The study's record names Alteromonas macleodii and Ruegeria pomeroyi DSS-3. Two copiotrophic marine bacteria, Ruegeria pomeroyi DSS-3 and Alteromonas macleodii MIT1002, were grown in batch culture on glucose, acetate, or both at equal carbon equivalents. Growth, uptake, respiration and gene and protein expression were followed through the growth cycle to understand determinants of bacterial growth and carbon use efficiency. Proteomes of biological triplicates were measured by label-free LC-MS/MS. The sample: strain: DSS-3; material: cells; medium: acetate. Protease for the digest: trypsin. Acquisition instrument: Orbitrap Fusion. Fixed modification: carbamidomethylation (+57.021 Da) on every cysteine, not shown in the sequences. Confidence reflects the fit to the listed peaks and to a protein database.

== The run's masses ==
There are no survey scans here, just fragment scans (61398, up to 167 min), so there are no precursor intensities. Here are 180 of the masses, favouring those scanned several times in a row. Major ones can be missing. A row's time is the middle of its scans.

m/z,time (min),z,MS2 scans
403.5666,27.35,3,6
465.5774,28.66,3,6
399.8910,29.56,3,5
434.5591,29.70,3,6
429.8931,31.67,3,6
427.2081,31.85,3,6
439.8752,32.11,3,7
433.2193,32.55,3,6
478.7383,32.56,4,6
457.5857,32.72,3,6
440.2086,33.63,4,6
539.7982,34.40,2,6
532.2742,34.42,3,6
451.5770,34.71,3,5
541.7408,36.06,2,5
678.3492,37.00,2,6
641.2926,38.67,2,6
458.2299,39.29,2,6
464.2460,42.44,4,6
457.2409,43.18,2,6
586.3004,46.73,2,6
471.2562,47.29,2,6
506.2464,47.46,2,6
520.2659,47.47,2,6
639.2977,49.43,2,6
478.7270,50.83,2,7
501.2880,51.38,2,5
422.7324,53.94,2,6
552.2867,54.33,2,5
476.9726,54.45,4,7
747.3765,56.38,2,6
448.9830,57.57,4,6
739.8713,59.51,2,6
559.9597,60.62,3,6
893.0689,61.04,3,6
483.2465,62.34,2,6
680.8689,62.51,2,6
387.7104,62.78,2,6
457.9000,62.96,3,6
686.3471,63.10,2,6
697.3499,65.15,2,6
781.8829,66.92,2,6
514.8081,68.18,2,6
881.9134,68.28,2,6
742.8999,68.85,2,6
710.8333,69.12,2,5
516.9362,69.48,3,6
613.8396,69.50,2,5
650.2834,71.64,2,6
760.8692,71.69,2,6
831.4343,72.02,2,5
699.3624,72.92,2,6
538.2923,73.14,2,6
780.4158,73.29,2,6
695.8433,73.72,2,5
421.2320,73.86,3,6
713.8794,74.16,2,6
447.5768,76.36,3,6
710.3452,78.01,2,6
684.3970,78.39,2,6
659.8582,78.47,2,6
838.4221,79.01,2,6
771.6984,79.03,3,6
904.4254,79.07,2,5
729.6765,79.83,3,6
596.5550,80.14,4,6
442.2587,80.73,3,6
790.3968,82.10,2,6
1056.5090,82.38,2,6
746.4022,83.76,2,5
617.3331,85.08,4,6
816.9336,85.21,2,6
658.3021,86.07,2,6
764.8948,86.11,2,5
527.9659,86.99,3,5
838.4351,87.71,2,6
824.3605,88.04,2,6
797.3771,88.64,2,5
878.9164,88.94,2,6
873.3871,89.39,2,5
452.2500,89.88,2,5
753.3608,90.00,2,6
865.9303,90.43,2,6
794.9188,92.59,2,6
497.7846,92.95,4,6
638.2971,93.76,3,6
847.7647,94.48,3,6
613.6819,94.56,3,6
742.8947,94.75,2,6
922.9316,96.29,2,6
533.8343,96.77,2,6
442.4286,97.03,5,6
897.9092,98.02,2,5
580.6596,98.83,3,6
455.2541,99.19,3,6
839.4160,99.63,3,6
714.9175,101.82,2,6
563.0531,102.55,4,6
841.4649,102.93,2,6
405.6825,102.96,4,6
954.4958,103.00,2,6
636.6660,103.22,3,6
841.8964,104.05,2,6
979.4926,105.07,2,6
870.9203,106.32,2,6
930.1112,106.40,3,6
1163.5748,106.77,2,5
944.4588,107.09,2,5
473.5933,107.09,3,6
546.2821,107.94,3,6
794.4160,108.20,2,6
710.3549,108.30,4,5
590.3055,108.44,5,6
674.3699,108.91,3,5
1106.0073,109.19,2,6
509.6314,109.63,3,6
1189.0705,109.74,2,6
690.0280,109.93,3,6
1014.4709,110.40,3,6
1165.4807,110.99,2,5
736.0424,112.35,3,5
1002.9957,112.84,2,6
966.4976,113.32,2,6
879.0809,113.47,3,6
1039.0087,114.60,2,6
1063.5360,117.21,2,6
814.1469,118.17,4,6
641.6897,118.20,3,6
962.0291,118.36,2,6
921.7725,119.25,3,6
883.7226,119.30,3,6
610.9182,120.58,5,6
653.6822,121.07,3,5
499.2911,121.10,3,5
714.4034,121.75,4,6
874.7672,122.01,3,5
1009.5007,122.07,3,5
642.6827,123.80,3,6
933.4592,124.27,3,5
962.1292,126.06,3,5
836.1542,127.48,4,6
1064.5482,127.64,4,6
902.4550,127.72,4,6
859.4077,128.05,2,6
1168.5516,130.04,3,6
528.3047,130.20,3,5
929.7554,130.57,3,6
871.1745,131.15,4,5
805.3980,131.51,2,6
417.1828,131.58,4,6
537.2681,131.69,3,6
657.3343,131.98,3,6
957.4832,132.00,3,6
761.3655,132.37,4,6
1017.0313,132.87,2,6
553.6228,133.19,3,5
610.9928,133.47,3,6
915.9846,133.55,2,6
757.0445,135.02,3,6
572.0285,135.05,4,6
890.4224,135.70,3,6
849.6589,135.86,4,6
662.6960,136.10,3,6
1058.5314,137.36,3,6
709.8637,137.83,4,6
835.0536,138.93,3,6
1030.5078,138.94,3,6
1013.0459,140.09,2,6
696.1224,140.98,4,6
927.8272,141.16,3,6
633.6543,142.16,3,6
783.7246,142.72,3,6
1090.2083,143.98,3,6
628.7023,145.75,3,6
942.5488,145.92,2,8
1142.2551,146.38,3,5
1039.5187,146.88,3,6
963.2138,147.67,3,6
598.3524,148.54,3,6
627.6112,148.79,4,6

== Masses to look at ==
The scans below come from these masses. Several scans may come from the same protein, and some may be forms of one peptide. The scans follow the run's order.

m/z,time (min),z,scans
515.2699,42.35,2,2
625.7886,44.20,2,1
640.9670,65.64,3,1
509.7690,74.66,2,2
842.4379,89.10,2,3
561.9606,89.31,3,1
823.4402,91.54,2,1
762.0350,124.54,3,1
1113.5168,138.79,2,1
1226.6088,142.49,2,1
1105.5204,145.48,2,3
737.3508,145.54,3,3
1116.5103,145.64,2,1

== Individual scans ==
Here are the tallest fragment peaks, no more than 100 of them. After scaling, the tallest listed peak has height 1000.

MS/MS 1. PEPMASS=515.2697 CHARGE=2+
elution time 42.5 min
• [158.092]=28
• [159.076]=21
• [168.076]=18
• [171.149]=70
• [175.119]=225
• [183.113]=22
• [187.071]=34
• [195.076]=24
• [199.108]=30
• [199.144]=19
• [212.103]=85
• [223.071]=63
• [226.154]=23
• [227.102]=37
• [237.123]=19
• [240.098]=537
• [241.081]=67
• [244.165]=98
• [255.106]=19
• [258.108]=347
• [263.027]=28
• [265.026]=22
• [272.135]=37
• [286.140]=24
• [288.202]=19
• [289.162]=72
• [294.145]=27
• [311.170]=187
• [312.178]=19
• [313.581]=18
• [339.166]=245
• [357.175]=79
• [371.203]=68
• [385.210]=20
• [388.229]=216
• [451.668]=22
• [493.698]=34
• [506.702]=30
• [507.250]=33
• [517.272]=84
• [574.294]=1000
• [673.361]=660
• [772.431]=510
Best hit: EQVVGEVNR (confident)
Fragment assignments: [(574.294, "y5"), (673.361, "y6"), (240.098, "b2-H2O"), (772.431, "y7"), (258.108, "b2"), (339.166, "b3-H2O"), (175.119, "y1"), (388.229, "y3"), (517.272, "y4"), (357.175, "b3"), (289.162, "y2"), (171.149, "VV-CO internal"), (371.203, "y3-NH3"), (241.081, "b2-NH3"), (272.135, "y2-NH3"), (187.071, "GE internal"), (158.092, "y1-NH3"), (286.140, "VGE internal"), (159.076, "GE-CO internal"), (385.210, "VVGE internal"), (199.144, "VV internal")]

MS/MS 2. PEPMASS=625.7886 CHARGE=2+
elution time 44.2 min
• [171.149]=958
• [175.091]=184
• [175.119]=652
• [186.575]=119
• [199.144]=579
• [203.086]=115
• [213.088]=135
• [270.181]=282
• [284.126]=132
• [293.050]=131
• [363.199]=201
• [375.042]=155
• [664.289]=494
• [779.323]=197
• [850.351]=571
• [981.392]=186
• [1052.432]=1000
Best hit: VVAMADEGDSTR (confident)
Fragment assignments: [(1052.432, "y10"), (171.149, "a2"), (175.119, "y1"), (199.144, "b2"), (850.351, "y8"), (664.289, "y6"), (270.181, "b3"), (363.199, "y3"), (779.323, "y7"), (981.392, "y9"), (175.091, "AM-CO internal"), (203.086, "AM internal")]

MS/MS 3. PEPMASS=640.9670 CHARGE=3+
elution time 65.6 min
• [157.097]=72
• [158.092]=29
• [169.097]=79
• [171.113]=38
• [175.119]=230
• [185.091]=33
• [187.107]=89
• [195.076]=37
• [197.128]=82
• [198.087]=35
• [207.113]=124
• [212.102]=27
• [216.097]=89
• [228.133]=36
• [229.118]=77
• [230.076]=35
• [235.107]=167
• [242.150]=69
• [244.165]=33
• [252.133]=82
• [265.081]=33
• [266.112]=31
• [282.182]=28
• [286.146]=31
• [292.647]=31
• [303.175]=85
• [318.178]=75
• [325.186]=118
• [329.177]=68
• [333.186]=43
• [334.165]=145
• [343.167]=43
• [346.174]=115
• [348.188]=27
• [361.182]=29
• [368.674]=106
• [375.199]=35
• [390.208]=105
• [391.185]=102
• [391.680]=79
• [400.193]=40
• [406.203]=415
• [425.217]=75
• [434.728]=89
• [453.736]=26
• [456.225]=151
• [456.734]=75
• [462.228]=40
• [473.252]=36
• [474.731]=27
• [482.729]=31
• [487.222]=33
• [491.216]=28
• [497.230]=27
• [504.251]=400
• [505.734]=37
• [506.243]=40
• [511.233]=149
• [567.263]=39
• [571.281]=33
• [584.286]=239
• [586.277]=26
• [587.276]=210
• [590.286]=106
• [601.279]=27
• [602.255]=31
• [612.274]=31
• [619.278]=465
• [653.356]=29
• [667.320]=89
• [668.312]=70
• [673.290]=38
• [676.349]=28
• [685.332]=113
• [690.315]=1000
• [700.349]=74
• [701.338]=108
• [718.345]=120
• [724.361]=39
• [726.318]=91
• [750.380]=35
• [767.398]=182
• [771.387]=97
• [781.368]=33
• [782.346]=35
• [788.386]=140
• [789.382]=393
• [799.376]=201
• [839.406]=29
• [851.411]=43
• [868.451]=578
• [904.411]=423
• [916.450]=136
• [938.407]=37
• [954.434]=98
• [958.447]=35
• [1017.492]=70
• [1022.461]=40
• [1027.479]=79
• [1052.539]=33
Best hit: unknown

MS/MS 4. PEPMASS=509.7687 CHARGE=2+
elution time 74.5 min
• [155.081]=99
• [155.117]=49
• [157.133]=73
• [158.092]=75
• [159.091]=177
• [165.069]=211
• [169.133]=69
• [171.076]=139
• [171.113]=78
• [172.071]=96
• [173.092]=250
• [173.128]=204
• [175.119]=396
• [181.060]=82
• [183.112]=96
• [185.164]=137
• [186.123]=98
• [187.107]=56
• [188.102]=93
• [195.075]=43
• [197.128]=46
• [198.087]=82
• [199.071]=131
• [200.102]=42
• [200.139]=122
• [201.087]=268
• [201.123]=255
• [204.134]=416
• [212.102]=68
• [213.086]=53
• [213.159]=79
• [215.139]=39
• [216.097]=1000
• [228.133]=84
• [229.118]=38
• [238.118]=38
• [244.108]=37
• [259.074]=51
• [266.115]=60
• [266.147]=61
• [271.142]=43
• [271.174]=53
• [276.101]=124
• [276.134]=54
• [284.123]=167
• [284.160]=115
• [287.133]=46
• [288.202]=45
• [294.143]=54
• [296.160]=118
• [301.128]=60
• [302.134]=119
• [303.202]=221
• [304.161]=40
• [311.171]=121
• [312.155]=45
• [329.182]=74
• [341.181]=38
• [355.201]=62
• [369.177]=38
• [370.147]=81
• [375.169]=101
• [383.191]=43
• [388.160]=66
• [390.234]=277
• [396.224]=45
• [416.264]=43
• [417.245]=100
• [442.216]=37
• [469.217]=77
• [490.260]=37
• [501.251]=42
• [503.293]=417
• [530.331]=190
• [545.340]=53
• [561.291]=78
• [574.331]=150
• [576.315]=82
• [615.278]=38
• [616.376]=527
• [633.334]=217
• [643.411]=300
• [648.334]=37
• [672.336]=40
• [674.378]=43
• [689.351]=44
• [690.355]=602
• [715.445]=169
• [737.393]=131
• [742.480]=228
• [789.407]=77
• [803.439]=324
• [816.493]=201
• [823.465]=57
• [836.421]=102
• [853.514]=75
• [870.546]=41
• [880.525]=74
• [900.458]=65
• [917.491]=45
Best hit: TNLGGWSVGK (confident)
Fragment assignments: [(216.097, "b2"), (690.355, "y7"), (204.134, "y2"), (803.439, "y8"), (390.234, "y4"), (303.202, "y3"), (633.334, "y6"), (159.091, "imm W"), (199.071, "b2-NH3"), (311.171, "b3-H2O"), (186.123, "y2-H2O"), (188.102, "a2"), (228.133, "LGG internal"), (576.315, "y5"), (198.087, "b2-H2O"), (329.182, "b3"), (388.160, "GGWS internal"), (900.458, "y9-NH3"), (301.128, "GGW internal"), (187.107, "y2-NH3"), (312.155, "b3-NH3"), (501.251, "parent-NH3^2"), (369.177, "b4-NH3")]
Probably mixed in: M[Oxidation]QVILLER/2 at m/z 509.29, with y1 175.119, b2 276.101, y2 304.161, b3 375.169, y3 417.245, y4 530.331, y5 643.411, y6 742.480

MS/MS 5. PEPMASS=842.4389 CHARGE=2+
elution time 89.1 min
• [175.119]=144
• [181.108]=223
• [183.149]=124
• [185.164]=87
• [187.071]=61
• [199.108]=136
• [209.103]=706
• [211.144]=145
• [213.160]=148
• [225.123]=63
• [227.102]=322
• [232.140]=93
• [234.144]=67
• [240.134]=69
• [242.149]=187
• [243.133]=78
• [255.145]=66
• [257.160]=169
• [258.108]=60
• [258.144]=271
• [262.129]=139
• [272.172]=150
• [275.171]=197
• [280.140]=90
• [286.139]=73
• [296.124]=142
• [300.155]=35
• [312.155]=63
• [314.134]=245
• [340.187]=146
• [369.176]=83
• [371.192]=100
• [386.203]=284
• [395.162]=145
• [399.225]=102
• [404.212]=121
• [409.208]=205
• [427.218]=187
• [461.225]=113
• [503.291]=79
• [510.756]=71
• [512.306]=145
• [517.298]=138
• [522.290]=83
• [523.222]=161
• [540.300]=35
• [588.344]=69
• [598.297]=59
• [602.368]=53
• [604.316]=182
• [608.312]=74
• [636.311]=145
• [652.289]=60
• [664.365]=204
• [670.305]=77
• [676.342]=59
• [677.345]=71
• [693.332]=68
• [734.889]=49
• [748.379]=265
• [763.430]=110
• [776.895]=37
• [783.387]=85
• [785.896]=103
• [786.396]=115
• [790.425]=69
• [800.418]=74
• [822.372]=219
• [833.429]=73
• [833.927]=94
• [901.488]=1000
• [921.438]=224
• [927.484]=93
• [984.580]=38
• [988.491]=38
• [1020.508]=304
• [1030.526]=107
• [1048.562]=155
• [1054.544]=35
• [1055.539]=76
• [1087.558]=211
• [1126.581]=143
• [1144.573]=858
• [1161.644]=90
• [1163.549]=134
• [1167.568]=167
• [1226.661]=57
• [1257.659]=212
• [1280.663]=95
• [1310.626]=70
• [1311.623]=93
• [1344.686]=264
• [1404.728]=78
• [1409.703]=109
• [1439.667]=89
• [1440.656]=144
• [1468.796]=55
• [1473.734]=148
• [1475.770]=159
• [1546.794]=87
Best hit: HAADQLGEVVFIEQK (confident)
Fragment assignments: [(209.103, "b2"), (1020.508, "b10"), (386.203, "y3-H2O"), (258.144, "y2-NH3"), (921.438, "b9"), (181.108, "a2"), (822.372, "b8"), (664.365, "y5"), (275.171, "y2"), (257.160, "y2-H2O"), (1167.568, "b11"), (523.222, "b5"), (1475.770, "y13"), (1048.562, "y9"), (636.311, "b6"), (395.162, "b4"), (262.129, "b3-H2O"), (517.298, "y4"), (404.212, "y3"), (461.225, "b9^2"), (763.430, "y6"), (1409.703, "b13"), (399.225, "LGEV internal"), (371.192, "IEQ internal"), (1280.663, "b12"), (833.927, "parent-NH3^2"), (1161.644, "y10"), (280.140, "b3"), (1546.794, "y14"), (1404.728, "y12"), (608.312, "a6"), (833.429, "parent-H2O^2"), (286.139, "GEV internal"), (510.756, "b10^2"), (693.332, "b7"), (258.108, "AAD internal"), (300.155, "LGE internal")]

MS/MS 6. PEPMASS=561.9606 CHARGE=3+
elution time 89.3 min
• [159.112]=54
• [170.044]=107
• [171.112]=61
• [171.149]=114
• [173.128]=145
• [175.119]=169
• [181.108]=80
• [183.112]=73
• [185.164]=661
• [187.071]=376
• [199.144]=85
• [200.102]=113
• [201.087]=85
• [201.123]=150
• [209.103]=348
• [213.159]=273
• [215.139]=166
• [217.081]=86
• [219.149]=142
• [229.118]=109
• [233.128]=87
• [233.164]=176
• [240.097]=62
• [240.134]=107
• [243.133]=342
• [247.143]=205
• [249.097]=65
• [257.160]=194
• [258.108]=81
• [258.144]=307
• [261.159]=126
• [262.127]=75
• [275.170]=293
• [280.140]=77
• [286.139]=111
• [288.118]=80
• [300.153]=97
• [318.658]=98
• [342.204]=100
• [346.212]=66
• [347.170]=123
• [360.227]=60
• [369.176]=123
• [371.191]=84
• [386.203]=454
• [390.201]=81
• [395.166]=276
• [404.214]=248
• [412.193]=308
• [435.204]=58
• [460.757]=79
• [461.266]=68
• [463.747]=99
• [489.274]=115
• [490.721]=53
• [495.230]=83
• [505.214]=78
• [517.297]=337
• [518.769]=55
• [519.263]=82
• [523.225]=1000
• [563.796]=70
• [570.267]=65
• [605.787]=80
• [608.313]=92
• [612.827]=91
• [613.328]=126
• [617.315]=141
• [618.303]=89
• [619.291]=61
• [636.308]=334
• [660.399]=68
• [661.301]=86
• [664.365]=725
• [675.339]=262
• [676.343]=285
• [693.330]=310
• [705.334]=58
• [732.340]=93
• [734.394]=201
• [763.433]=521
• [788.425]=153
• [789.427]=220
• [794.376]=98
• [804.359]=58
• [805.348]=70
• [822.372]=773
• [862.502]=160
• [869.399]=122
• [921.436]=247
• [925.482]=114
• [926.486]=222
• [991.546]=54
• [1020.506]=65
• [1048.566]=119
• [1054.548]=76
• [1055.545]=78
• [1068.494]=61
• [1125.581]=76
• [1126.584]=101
The same neutral mass as scan 5, at another charge and at about the same time. Shared peaks include scan 5's b9, b10, y2, y3, y4, y5, y6 and y9.
Best hit: HAADQLGEVVFIEQK (confident)
Fragment assignments: [(523.225, "b5"), (822.372, "b8"), (664.365, "y5"), (763.433, "y6"), (386.203, "y3-H2O"), (187.071, "AD internal"), (209.103, "b2"), (243.133, "IE internal"), (517.297, "y4"), (636.308, "b6"), (693.330, "b7"), (258.144, "y2-NH3"), (275.170, "y2"), (395.166, "b4"), (404.214, "y3"), (921.436, "b9"), (247.143, "VF internal"), (257.160, "y2-H2O"), (233.164, "FI-CO internal"), (215.139, "IE-CO internal"), (862.502, "y7"), (201.123, "EV-CO internal"), (219.149, "VF-CO internal"), (261.159, "FI internal"), (347.170, "b7^2"), (1048.566, "y9"), (171.149, "VV-CO internal"), (286.139, "GEV internal"), (229.118, "EV internal"), (794.376, "a8"), (318.658, "b6^2"), (300.153, "LGE internal"), (608.313, "a6"), (618.303, "b6-H2O"), (199.144, "VV internal"), (371.191, "IEQ internal"), (495.230, "a5"), (258.108, "EQ internal"), (390.201, "FIE internal"), (181.108, "a2"), (505.214, "b5-H2O"), (280.140, "b3"), (262.127, "b3-H2O"), (805.348, "b8-NH3"), (346.212, "VVF internal"), (1020.506, "b10"), (240.097, "EQ-H2O internal"), (171.112, "LG internal"), (360.227, "VFI internal"), (804.359, "b8-H2O"), (991.546, "y8")]

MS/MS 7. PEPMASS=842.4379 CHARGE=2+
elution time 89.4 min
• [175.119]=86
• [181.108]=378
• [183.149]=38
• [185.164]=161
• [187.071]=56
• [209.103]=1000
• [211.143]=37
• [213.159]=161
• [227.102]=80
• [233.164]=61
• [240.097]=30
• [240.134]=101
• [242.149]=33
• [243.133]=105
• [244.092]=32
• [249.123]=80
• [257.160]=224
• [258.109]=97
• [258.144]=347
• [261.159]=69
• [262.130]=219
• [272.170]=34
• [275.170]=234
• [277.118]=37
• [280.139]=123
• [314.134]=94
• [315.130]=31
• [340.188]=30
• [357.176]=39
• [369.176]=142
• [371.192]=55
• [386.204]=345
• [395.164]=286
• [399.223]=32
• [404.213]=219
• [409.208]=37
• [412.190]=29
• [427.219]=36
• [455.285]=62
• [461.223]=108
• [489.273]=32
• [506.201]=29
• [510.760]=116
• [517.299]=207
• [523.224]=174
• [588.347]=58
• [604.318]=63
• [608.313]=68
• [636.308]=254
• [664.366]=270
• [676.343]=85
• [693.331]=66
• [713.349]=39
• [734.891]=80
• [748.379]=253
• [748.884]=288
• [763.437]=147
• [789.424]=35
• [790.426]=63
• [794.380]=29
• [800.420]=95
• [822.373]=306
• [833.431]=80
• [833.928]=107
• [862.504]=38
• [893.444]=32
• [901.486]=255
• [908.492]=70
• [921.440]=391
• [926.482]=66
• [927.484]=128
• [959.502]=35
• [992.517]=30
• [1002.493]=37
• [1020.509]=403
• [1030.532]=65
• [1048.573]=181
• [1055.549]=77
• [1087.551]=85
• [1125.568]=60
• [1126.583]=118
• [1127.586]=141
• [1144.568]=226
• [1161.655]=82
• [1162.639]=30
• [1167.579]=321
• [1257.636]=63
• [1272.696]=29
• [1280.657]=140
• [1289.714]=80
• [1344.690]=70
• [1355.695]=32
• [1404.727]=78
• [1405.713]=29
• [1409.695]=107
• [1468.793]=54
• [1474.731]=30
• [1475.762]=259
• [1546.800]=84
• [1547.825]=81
The same neutral mass as scan 6, in a different charge state and at about the same time. The peaks in common include that scan's b10, y2, y3, y4, y5, y6, y7 and y9.
Best hit: HAADQLGEVVFIEQK (confident)
Fragment assignments: [(209.103, "b2"), (1020.509, "b10"), (921.440, "b9"), (181.108, "a2"), (258.144, "y2-NH3"), (386.204, "y3-H2O"), (1167.579, "b11"), (822.373, "b8"), (395.164, "b4"), (664.366, "y5"), (1475.762, "y13"), (636.308, "b6"), (275.170, "y2"), (257.160, "y2-H2O"), (262.130, "b3-H2O"), (404.213, "y3"), (517.299, "y4"), (1048.573, "y9"), (523.224, "b5"), (763.437, "y6"), (1280.657, "b12"), (280.139, "b3"), (510.760, "b10^2"), (461.223, "b9^2"), (1409.695, "b13"), (833.928, "parent-NH3^2"), (243.133, "IE internal"), (258.109, "EQ internal"), (1546.800, "y14"), (1161.655, "y10"), (833.431, "parent-H2O^2"), (1289.714, "y11"), (1404.727, "y12"), (261.159, "FI internal"), (608.313, "a6"), (693.331, "b7"), (233.164, "FI-CO internal"), (187.071, "AD internal"), (371.192, "IEQ internal"), (357.176, "DQL internal"), (862.504, "y7"), (1002.493, "b10-H2O"), (242.149, "QL internal"), (244.092, "DQ internal"), (489.273, "VFIE internal"), (893.444, "a9"), (399.223, "LGEV internal"), (315.130, "ADQ internal"), (992.517, "a10"), (240.097, "EQ-H2O internal"), (794.380, "a8"), (506.201, "b5-NH3"), (1272.696, "y11-NH3")]

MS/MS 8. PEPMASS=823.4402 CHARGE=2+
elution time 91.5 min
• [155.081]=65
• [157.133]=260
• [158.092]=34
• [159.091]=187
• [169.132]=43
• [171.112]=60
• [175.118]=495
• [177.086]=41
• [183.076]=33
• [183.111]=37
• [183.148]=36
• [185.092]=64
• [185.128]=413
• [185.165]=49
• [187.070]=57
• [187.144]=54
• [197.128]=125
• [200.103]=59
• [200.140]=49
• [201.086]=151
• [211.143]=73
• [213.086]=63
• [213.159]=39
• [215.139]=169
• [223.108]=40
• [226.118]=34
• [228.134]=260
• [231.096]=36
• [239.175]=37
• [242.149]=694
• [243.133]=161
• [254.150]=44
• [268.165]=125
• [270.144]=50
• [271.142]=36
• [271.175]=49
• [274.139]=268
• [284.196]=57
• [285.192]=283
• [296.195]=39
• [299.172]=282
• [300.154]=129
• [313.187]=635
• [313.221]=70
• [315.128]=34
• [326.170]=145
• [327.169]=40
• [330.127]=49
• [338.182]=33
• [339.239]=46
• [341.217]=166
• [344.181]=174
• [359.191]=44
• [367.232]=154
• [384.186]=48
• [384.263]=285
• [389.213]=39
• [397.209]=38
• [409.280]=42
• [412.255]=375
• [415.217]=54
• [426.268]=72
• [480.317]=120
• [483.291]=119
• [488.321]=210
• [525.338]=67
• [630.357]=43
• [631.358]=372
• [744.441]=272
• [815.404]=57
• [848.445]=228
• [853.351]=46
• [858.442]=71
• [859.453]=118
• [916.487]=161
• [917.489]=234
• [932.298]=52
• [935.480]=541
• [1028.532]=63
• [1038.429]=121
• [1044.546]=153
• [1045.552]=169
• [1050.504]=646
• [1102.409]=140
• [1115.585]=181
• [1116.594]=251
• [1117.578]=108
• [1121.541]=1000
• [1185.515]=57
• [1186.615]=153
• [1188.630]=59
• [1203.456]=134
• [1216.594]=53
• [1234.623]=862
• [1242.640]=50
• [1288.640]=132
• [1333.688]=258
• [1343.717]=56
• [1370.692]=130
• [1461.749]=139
Best hit: ALGAVLADSGSTDTVLR (confident)
Fragment assignments: [(1121.541, "y11"), (1234.623, "y12"), (242.149, "b3"), (1050.504, "y10"), (313.187, "b4"), (935.480, "y9"), (175.118, "y1"), (185.128, "b2"), (412.255, "b5"), (384.263, "a5"), (285.192, "a4"), (228.134, "GAV internal"), (157.133, "a2"), (1333.688, "y13"), (848.445, "y8"), (488.321, "y4"), (341.217, "LGAV internal"), (1461.749, "y15"), (300.154, "LAD internal"), (525.338, "b6"), (171.112, "LG internal"), (284.196, "AVL internal"), (187.070, "AD internal"), (271.175, "y2-NH3"), (185.165, "VL-CO internal"), (213.159, "VL internal"), (158.092, "y1-NH3")]
Probably mixed in: LETLAAQGDLPPVYR/2 at m/z 821.94, with b2 243.133, y2 338.182, b3 344.181, y5 631.358, y6 744.441, y8 916.487, y9 1044.546, y10 1115.585, y11 1186.615

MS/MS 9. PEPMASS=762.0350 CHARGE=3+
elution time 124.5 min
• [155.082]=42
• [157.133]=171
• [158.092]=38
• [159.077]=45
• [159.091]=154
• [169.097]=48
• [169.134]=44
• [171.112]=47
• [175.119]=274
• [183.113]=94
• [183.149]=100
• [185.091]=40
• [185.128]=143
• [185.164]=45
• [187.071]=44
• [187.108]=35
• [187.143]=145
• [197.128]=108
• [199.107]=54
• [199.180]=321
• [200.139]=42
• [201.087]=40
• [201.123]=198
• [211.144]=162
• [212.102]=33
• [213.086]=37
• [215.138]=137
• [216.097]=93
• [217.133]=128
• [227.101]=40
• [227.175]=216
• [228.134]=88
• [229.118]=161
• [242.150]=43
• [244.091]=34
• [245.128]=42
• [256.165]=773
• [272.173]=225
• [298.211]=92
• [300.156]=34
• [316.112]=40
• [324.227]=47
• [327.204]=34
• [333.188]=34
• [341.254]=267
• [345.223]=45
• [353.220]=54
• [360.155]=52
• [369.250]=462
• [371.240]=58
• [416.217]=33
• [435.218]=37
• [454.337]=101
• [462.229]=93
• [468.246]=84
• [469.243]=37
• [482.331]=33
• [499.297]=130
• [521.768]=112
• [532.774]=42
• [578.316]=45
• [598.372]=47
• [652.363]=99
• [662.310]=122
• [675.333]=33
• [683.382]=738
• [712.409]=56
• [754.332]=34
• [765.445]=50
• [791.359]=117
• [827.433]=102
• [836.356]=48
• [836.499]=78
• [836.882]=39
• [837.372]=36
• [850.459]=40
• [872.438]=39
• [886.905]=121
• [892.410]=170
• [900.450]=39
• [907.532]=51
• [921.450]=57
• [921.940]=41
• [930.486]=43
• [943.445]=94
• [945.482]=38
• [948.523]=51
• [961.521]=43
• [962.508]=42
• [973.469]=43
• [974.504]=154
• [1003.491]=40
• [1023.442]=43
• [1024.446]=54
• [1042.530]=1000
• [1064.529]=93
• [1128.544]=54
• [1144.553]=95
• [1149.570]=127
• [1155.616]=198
Best hit: LISGASPFCETFFDNVQVPR (probable)
Fragment assignments: [(199.180, "a2"), (175.119, "y1"), (272.173, "y2"), (227.175, "b2"), (974.504, "y8"), (499.297, "y4"), (827.433, "y7"), (371.240, "y3"), (712.409, "y6"), (353.220, "b4-H2O"), (598.372, "y5"), (158.092, "y1-NH3")]

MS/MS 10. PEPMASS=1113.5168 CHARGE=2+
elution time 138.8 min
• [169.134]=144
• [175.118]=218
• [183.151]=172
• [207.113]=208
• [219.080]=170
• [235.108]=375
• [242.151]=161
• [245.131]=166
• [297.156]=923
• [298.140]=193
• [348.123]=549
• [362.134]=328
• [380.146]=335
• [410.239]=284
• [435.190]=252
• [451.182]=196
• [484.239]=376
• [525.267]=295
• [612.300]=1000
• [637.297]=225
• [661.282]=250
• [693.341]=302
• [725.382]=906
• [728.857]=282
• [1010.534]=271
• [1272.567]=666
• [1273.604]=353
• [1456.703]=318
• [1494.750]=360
Best hit: LSDPAQLDGLM[Oxidation]DLAAYTDMIG (probable)
Fragment assignments: [(612.300, "b6"), (297.156, "PAQ internal"), (725.382, "b7"), (1272.567, "b12"), (348.123, "TDM internal"), (484.239, "b5"), (380.146, "YTD internal"), (362.134, "YTD-H2O internal"), (1456.703, "b14"), (525.267, "PAQLD internal"), (410.239, "PAQL internal"), (435.190, "y4"), (451.182, "AYTD internal"), (298.140, "b3-H2O")]

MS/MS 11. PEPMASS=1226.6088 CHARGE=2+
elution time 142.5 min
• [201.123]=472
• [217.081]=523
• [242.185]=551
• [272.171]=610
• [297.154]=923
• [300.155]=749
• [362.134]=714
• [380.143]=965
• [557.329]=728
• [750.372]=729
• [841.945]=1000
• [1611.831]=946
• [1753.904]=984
Best hit: IKLSDPAQ[Deamidated]LDGLMDLAAYTDMIG (unlikely); or IKLSDPAQLDGLMDLAAYTDMIG isolated at M+1 (unlikely)
Deamidation and a 13C precursor both add about 1 Da.
Fragment assignments (best match): [(841.945, "b16^2"), (1753.904, "b17"), (380.143, "YTD internal"), (1611.831, "b15"), (300.155, "DLA internal"), (557.329, "b5"), (362.134, "YTD-H2O internal"), (242.185, "b2"), (217.081, "TD internal"), (201.123, "LS internal")]

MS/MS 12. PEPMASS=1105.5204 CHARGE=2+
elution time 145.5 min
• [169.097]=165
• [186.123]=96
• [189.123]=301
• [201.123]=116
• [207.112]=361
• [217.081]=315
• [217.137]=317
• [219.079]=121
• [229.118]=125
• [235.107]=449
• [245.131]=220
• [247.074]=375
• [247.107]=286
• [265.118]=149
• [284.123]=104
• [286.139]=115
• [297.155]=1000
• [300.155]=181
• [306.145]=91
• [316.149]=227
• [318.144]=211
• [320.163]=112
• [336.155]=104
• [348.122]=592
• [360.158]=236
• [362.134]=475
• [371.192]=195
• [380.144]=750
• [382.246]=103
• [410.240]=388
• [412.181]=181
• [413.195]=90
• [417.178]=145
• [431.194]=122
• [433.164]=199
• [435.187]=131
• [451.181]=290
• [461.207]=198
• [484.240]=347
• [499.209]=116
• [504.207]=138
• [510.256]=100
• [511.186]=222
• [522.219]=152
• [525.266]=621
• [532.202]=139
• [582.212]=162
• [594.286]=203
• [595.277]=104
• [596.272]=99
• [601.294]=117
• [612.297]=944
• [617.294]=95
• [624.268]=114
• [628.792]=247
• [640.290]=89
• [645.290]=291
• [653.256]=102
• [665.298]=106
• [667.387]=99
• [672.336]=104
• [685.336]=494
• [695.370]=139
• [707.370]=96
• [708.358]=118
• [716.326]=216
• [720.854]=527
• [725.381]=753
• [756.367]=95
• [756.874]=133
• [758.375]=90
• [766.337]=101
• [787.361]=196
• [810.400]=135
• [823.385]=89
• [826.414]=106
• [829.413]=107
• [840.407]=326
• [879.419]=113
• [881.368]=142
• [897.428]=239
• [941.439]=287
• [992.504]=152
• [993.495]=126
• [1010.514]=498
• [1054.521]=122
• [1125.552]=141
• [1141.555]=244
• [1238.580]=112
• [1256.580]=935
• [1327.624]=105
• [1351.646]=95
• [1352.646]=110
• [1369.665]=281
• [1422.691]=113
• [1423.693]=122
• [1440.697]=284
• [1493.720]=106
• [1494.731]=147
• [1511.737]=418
Against scan 10, the neutral mass is about 15.99 Da lighter. The peaks in common include that scan's b5, b6, b7 and y4. Shifted by that mass: that scan's b12 to 1256.580, b14 to 1440.697.
Best hit: LSDPAQLDGLMDLAAYTDMIG (confident)
Fragment assignments: [(297.155, "PAQ internal"), (612.297, "b6"), (1256.580, "b12"), (725.381, "b7"), (380.144, "YTD internal"), (525.266, "PAQLD internal"), (348.122, "TDM internal"), (1010.514, "b10"), (362.134, "YTD-H2O internal"), (1511.737, "b15"), (410.240, "PAQL internal"), (484.240, "b5"), (840.407, "b8"), (189.123, "y2"), (451.181, "AYTD internal"), (1440.697, "b14"), (1369.665, "b13"), (1141.555, "b11"), (897.428, "b9"), (360.158, "LMD internal"), (316.149, "b3"), (511.186, "YTDM internal"), (318.144, "AYT-H2O internal"), (594.286, "b6-H2O"), (461.207, "TDMI internal"), (371.192, "DLAA internal"), (300.155, "DLA internal"), (412.181, "DPAQ internal"), (992.504, "b10-H2O"), (1494.731, "b15-H2O isotope"), (417.178, "y4-H2O"), (435.187, "y4"), (993.495, "b10-NH3"), (1423.693, "b14-H2O isotope"), (431.194, "MDLA internal"), (708.358, "b7-NH3"), (201.123, "b2"), (286.139, "LDG internal"), (879.419, "b9-H2O"), (1422.691, "b14-H2O"), (1238.580, "b12-H2O"), (320.163, "y3"), (1352.646, "b13-NH3"), (1493.720, "b15-H2O"), (595.277, "b6-NH3"), (284.123, "DPA internal"), (336.155, "AYT internal"), (707.370, "b7-H2O"), (1351.646, "b13-H2O"), (306.145, "AAY internal"), (823.385, "b8-NH3")]

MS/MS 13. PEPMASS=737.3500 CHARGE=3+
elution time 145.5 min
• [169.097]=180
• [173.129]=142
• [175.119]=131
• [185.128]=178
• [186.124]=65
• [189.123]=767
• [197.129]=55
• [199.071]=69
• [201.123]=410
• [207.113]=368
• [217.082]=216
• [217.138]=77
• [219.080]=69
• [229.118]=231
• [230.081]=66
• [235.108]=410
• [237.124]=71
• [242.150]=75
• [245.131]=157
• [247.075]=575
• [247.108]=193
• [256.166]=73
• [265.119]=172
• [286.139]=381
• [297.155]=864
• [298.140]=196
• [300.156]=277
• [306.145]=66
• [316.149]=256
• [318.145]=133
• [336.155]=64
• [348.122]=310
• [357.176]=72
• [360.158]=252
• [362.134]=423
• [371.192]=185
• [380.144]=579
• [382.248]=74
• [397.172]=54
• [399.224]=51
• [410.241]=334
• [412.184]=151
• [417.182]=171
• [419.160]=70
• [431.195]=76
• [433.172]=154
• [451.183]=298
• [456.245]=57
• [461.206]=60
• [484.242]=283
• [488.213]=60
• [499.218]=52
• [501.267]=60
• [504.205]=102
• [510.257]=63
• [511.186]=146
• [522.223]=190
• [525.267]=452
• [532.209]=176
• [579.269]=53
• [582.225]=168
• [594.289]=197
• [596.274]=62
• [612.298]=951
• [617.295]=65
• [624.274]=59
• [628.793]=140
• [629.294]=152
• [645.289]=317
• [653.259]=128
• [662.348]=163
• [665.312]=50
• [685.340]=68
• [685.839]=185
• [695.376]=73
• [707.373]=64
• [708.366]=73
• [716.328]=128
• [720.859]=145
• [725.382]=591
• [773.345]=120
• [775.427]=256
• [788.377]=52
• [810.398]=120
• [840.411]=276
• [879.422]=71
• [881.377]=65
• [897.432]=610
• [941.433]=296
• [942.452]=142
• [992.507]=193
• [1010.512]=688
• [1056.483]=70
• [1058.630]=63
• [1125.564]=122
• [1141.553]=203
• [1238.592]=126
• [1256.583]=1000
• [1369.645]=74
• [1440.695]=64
Same neutral mass as scan 12, at another charge and at about the same time. Recurring here: that scan's b7, b8, b9, b10, b11, b12, b14 and y2.
Best hit: LSDPAQLDGLMDLAAYTDMIG (confident)
Fragment assignments: [(1256.583, "b12"), (612.298, "b6"), (297.155, "PAQ internal"), (189.123, "y2"), (1010.512, "b10"), (897.432, "b9"), (725.382, "b7"), (380.144, "YTD internal"), (525.267, "PAQLD internal"), (362.134, "YTD-H2O internal"), (201.123, "b2"), (286.139, "LDG internal"), (410.241, "PAQL internal"), (348.122, "TDM internal"), (451.183, "AYTD internal"), (484.242, "b5"), (300.156, "DLA internal"), (840.411, "b8"), (316.149, "b3"), (360.158, "LMD internal"), (1141.553, "b11"), (594.289, "b6-H2O"), (298.140, "b3-H2O"), (992.507, "b10-H2O"), (371.192, "DLAA internal"), (417.182, "y4-H2O"), (412.184, "DPAQ internal"), (511.186, "YTDM internal"), (173.129, "a2"), (318.145, "AYT-H2O internal"), (431.195, "MDLA internal"), (256.166, "LAA internal"), (357.176, "QLD internal"), (879.422, "b9-H2O"), (306.145, "AAY internal"), (336.155, "AYT internal"), (707.373, "b7-H2O"), (1440.695, "b14"), (461.206, "TDMI internal"), (456.245, "a5"), (399.224, "LDGL internal")]

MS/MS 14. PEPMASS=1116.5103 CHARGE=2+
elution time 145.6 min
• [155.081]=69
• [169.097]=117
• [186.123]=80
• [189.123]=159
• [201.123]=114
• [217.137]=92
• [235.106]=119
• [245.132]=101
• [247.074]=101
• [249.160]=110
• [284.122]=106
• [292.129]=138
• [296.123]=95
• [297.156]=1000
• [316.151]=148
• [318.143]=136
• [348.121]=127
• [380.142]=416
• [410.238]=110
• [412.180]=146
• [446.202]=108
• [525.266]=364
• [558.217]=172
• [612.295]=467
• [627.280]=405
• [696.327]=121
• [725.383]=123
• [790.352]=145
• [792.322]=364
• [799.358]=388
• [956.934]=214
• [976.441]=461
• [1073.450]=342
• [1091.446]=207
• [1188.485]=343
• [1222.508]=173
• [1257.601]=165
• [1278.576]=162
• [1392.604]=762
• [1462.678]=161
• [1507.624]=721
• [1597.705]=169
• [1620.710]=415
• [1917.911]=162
Compared with scan 13, this peptide measures about 21.98 Da heavier. Recurring here: that scan's b2, b3, b6, b7 and y2.
Best hit: LSDPAQLDGLMDLAAYTDMIG plus a sodium ion in place of a proton (+21.982 Da), site not determined (probable)
Fragment assignments: [(297.156, "PAQ internal"), (1392.604, "y13"), (1507.624, "y14"), (612.295, "b6"), (976.441, "y9"), (1620.710, "y15"), (525.266, "PAQLD internal"), (792.322, "y7"), (1073.450, "y10-H2O"), (1222.508, "y11"), (558.217, "y5"), (189.123, "y2"), (316.151, "b3"), (412.180, "DPAQ internal"), (725.383, "b7"), (235.106, "AY internal"), (169.097, "PA internal"), (201.123, "b2"), (410.238, "PAQL internal"), (284.122, "DPA internal"), (247.074, "MD internal"), (245.132, "LM internal"), (217.137, "LM-CO internal")]

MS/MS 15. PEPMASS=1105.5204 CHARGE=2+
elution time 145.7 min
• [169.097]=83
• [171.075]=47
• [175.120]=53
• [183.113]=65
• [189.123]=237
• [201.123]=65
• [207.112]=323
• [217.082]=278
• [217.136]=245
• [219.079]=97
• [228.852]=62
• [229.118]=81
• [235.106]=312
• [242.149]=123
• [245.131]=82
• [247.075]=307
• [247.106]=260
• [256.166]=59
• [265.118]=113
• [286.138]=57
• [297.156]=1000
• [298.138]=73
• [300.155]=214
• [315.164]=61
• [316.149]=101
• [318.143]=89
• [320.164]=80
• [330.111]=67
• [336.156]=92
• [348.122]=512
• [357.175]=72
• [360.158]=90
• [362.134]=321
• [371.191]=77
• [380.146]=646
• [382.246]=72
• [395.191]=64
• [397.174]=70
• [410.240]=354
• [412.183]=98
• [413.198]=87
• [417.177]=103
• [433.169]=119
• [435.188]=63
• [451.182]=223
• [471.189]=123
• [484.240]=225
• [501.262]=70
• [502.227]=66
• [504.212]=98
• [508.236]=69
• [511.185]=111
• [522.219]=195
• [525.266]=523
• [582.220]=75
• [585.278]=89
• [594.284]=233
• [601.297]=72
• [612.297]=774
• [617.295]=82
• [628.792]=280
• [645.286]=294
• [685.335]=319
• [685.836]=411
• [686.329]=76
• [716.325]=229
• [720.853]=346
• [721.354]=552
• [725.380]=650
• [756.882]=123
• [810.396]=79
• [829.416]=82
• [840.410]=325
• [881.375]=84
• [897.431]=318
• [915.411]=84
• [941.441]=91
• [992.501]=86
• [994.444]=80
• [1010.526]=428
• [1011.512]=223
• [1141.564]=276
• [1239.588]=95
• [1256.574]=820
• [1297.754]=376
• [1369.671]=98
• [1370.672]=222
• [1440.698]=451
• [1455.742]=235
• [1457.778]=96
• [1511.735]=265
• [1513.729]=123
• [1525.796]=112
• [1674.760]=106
Same precursor as scan 12 and at about the same time. Shared peaks include scan 12's b11, b12, b13, b14, b15, y2, y3 and y4.
Best hit: LSDPAQLDGLMDLAAYTDMIG (confident)
Fragment assignments: [(297.156, "PAQ internal"), (1256.574, "b12"), (612.297, "b6"), (725.380, "b7"), (380.146, "YTD internal"), (525.266, "PAQLD internal"), (348.122, "TDM internal"), (1440.698, "b14"), (1010.526, "b10"), (410.240, "PAQL internal"), (840.410, "b8"), (362.134, "YTD-H2O internal"), (897.431, "b9"), (1141.564, "b11"), (1511.735, "b15"), (189.123, "y2"), (594.284, "b6-H2O"), (484.240, "b5"), (451.182, "AYTD internal"), (300.155, "DLA internal"), (511.185, "YTDM internal"), (417.177, "y4-H2O"), (316.149, "b3"), (412.183, "DPAQ internal"), (1369.671, "b13"), (336.156, "AYT internal"), (360.158, "LMD internal"), (318.143, "AYT-H2O internal"), (413.198, "b4"), (992.501, "b10-H2O"), (320.164, "y3"), (371.191, "DLAA internal"), (298.138, "b3-H2O"), (357.175, "QLD internal"), (330.111, "TDM-H2O internal"), (183.113, "b2-H2O"), (201.123, "b2"), (395.191, "b4-H2O"), (435.188, "y4"), (256.166, "LAA internal"), (286.138, "LDG internal")]

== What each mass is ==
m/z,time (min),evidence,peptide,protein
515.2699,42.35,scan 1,EQVVGEVNR,Acyl-CoA dehydrogenase family protein (Q5LS02)
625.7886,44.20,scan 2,VVAMADEGDSTR,ribE
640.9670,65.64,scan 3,unassigned,-
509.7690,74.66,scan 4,TNLGGWSVGK,ribE
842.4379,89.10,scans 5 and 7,HAADQLGEVVFIEQK,gcvH-2
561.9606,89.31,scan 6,HAADQLGEVVFIEQK,gcvH-2
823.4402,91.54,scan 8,ALGAVLADSGSTDTVLR,Acyl-CoA dehydrogenase family protein (Q5LS02)
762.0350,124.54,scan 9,LISGASPFCETFFDNVQVPR,Acyl-CoA dehydrogenase family protein (Q5LS02)
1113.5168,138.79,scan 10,LSDPAQLDGLM[Oxidation]DLAAYTDMIG,gcvH-2
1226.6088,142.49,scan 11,IKLSDPAQ[Deamidated]LDGLMDLAAYTDMIG (only a guess),"gcvH-2, if the peptide is right"
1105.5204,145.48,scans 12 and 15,LSDPAQLDGLMDLAAYTDMIG,gcvH-2
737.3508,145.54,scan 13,LSDPAQLDGLMDLAAYTDMIG,gcvH-2
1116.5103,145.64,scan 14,"LSDPAQLDGLMDLAAYTDMIG plus a sodium ion in place of a proton (+21.982 Da), site not determined",gcvH-2

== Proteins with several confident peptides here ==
- Scans 1, 8 and 9: 3 peptides of Acyl-CoA dehydrogenase family protein (SPO1968, Q5LS02). These scans cover residues 213-241 and 269-285 of its 385 residues.
- Scans 2 and 4: 2 peptides of Riboflavin synthase (ribE, Q5LSK8). These scans cover residues 69-78 and 107-118 of its 195 residues.
- Scans 5, 6, 7, 10, 12, 13, 14 and 15: 2 peptides of Glycine cleavage system H protein (gcvH-2, Q5LLG9). These scans cover residues 26-40 and 101-121 of its 121 residues. Scan 11 may belong here too.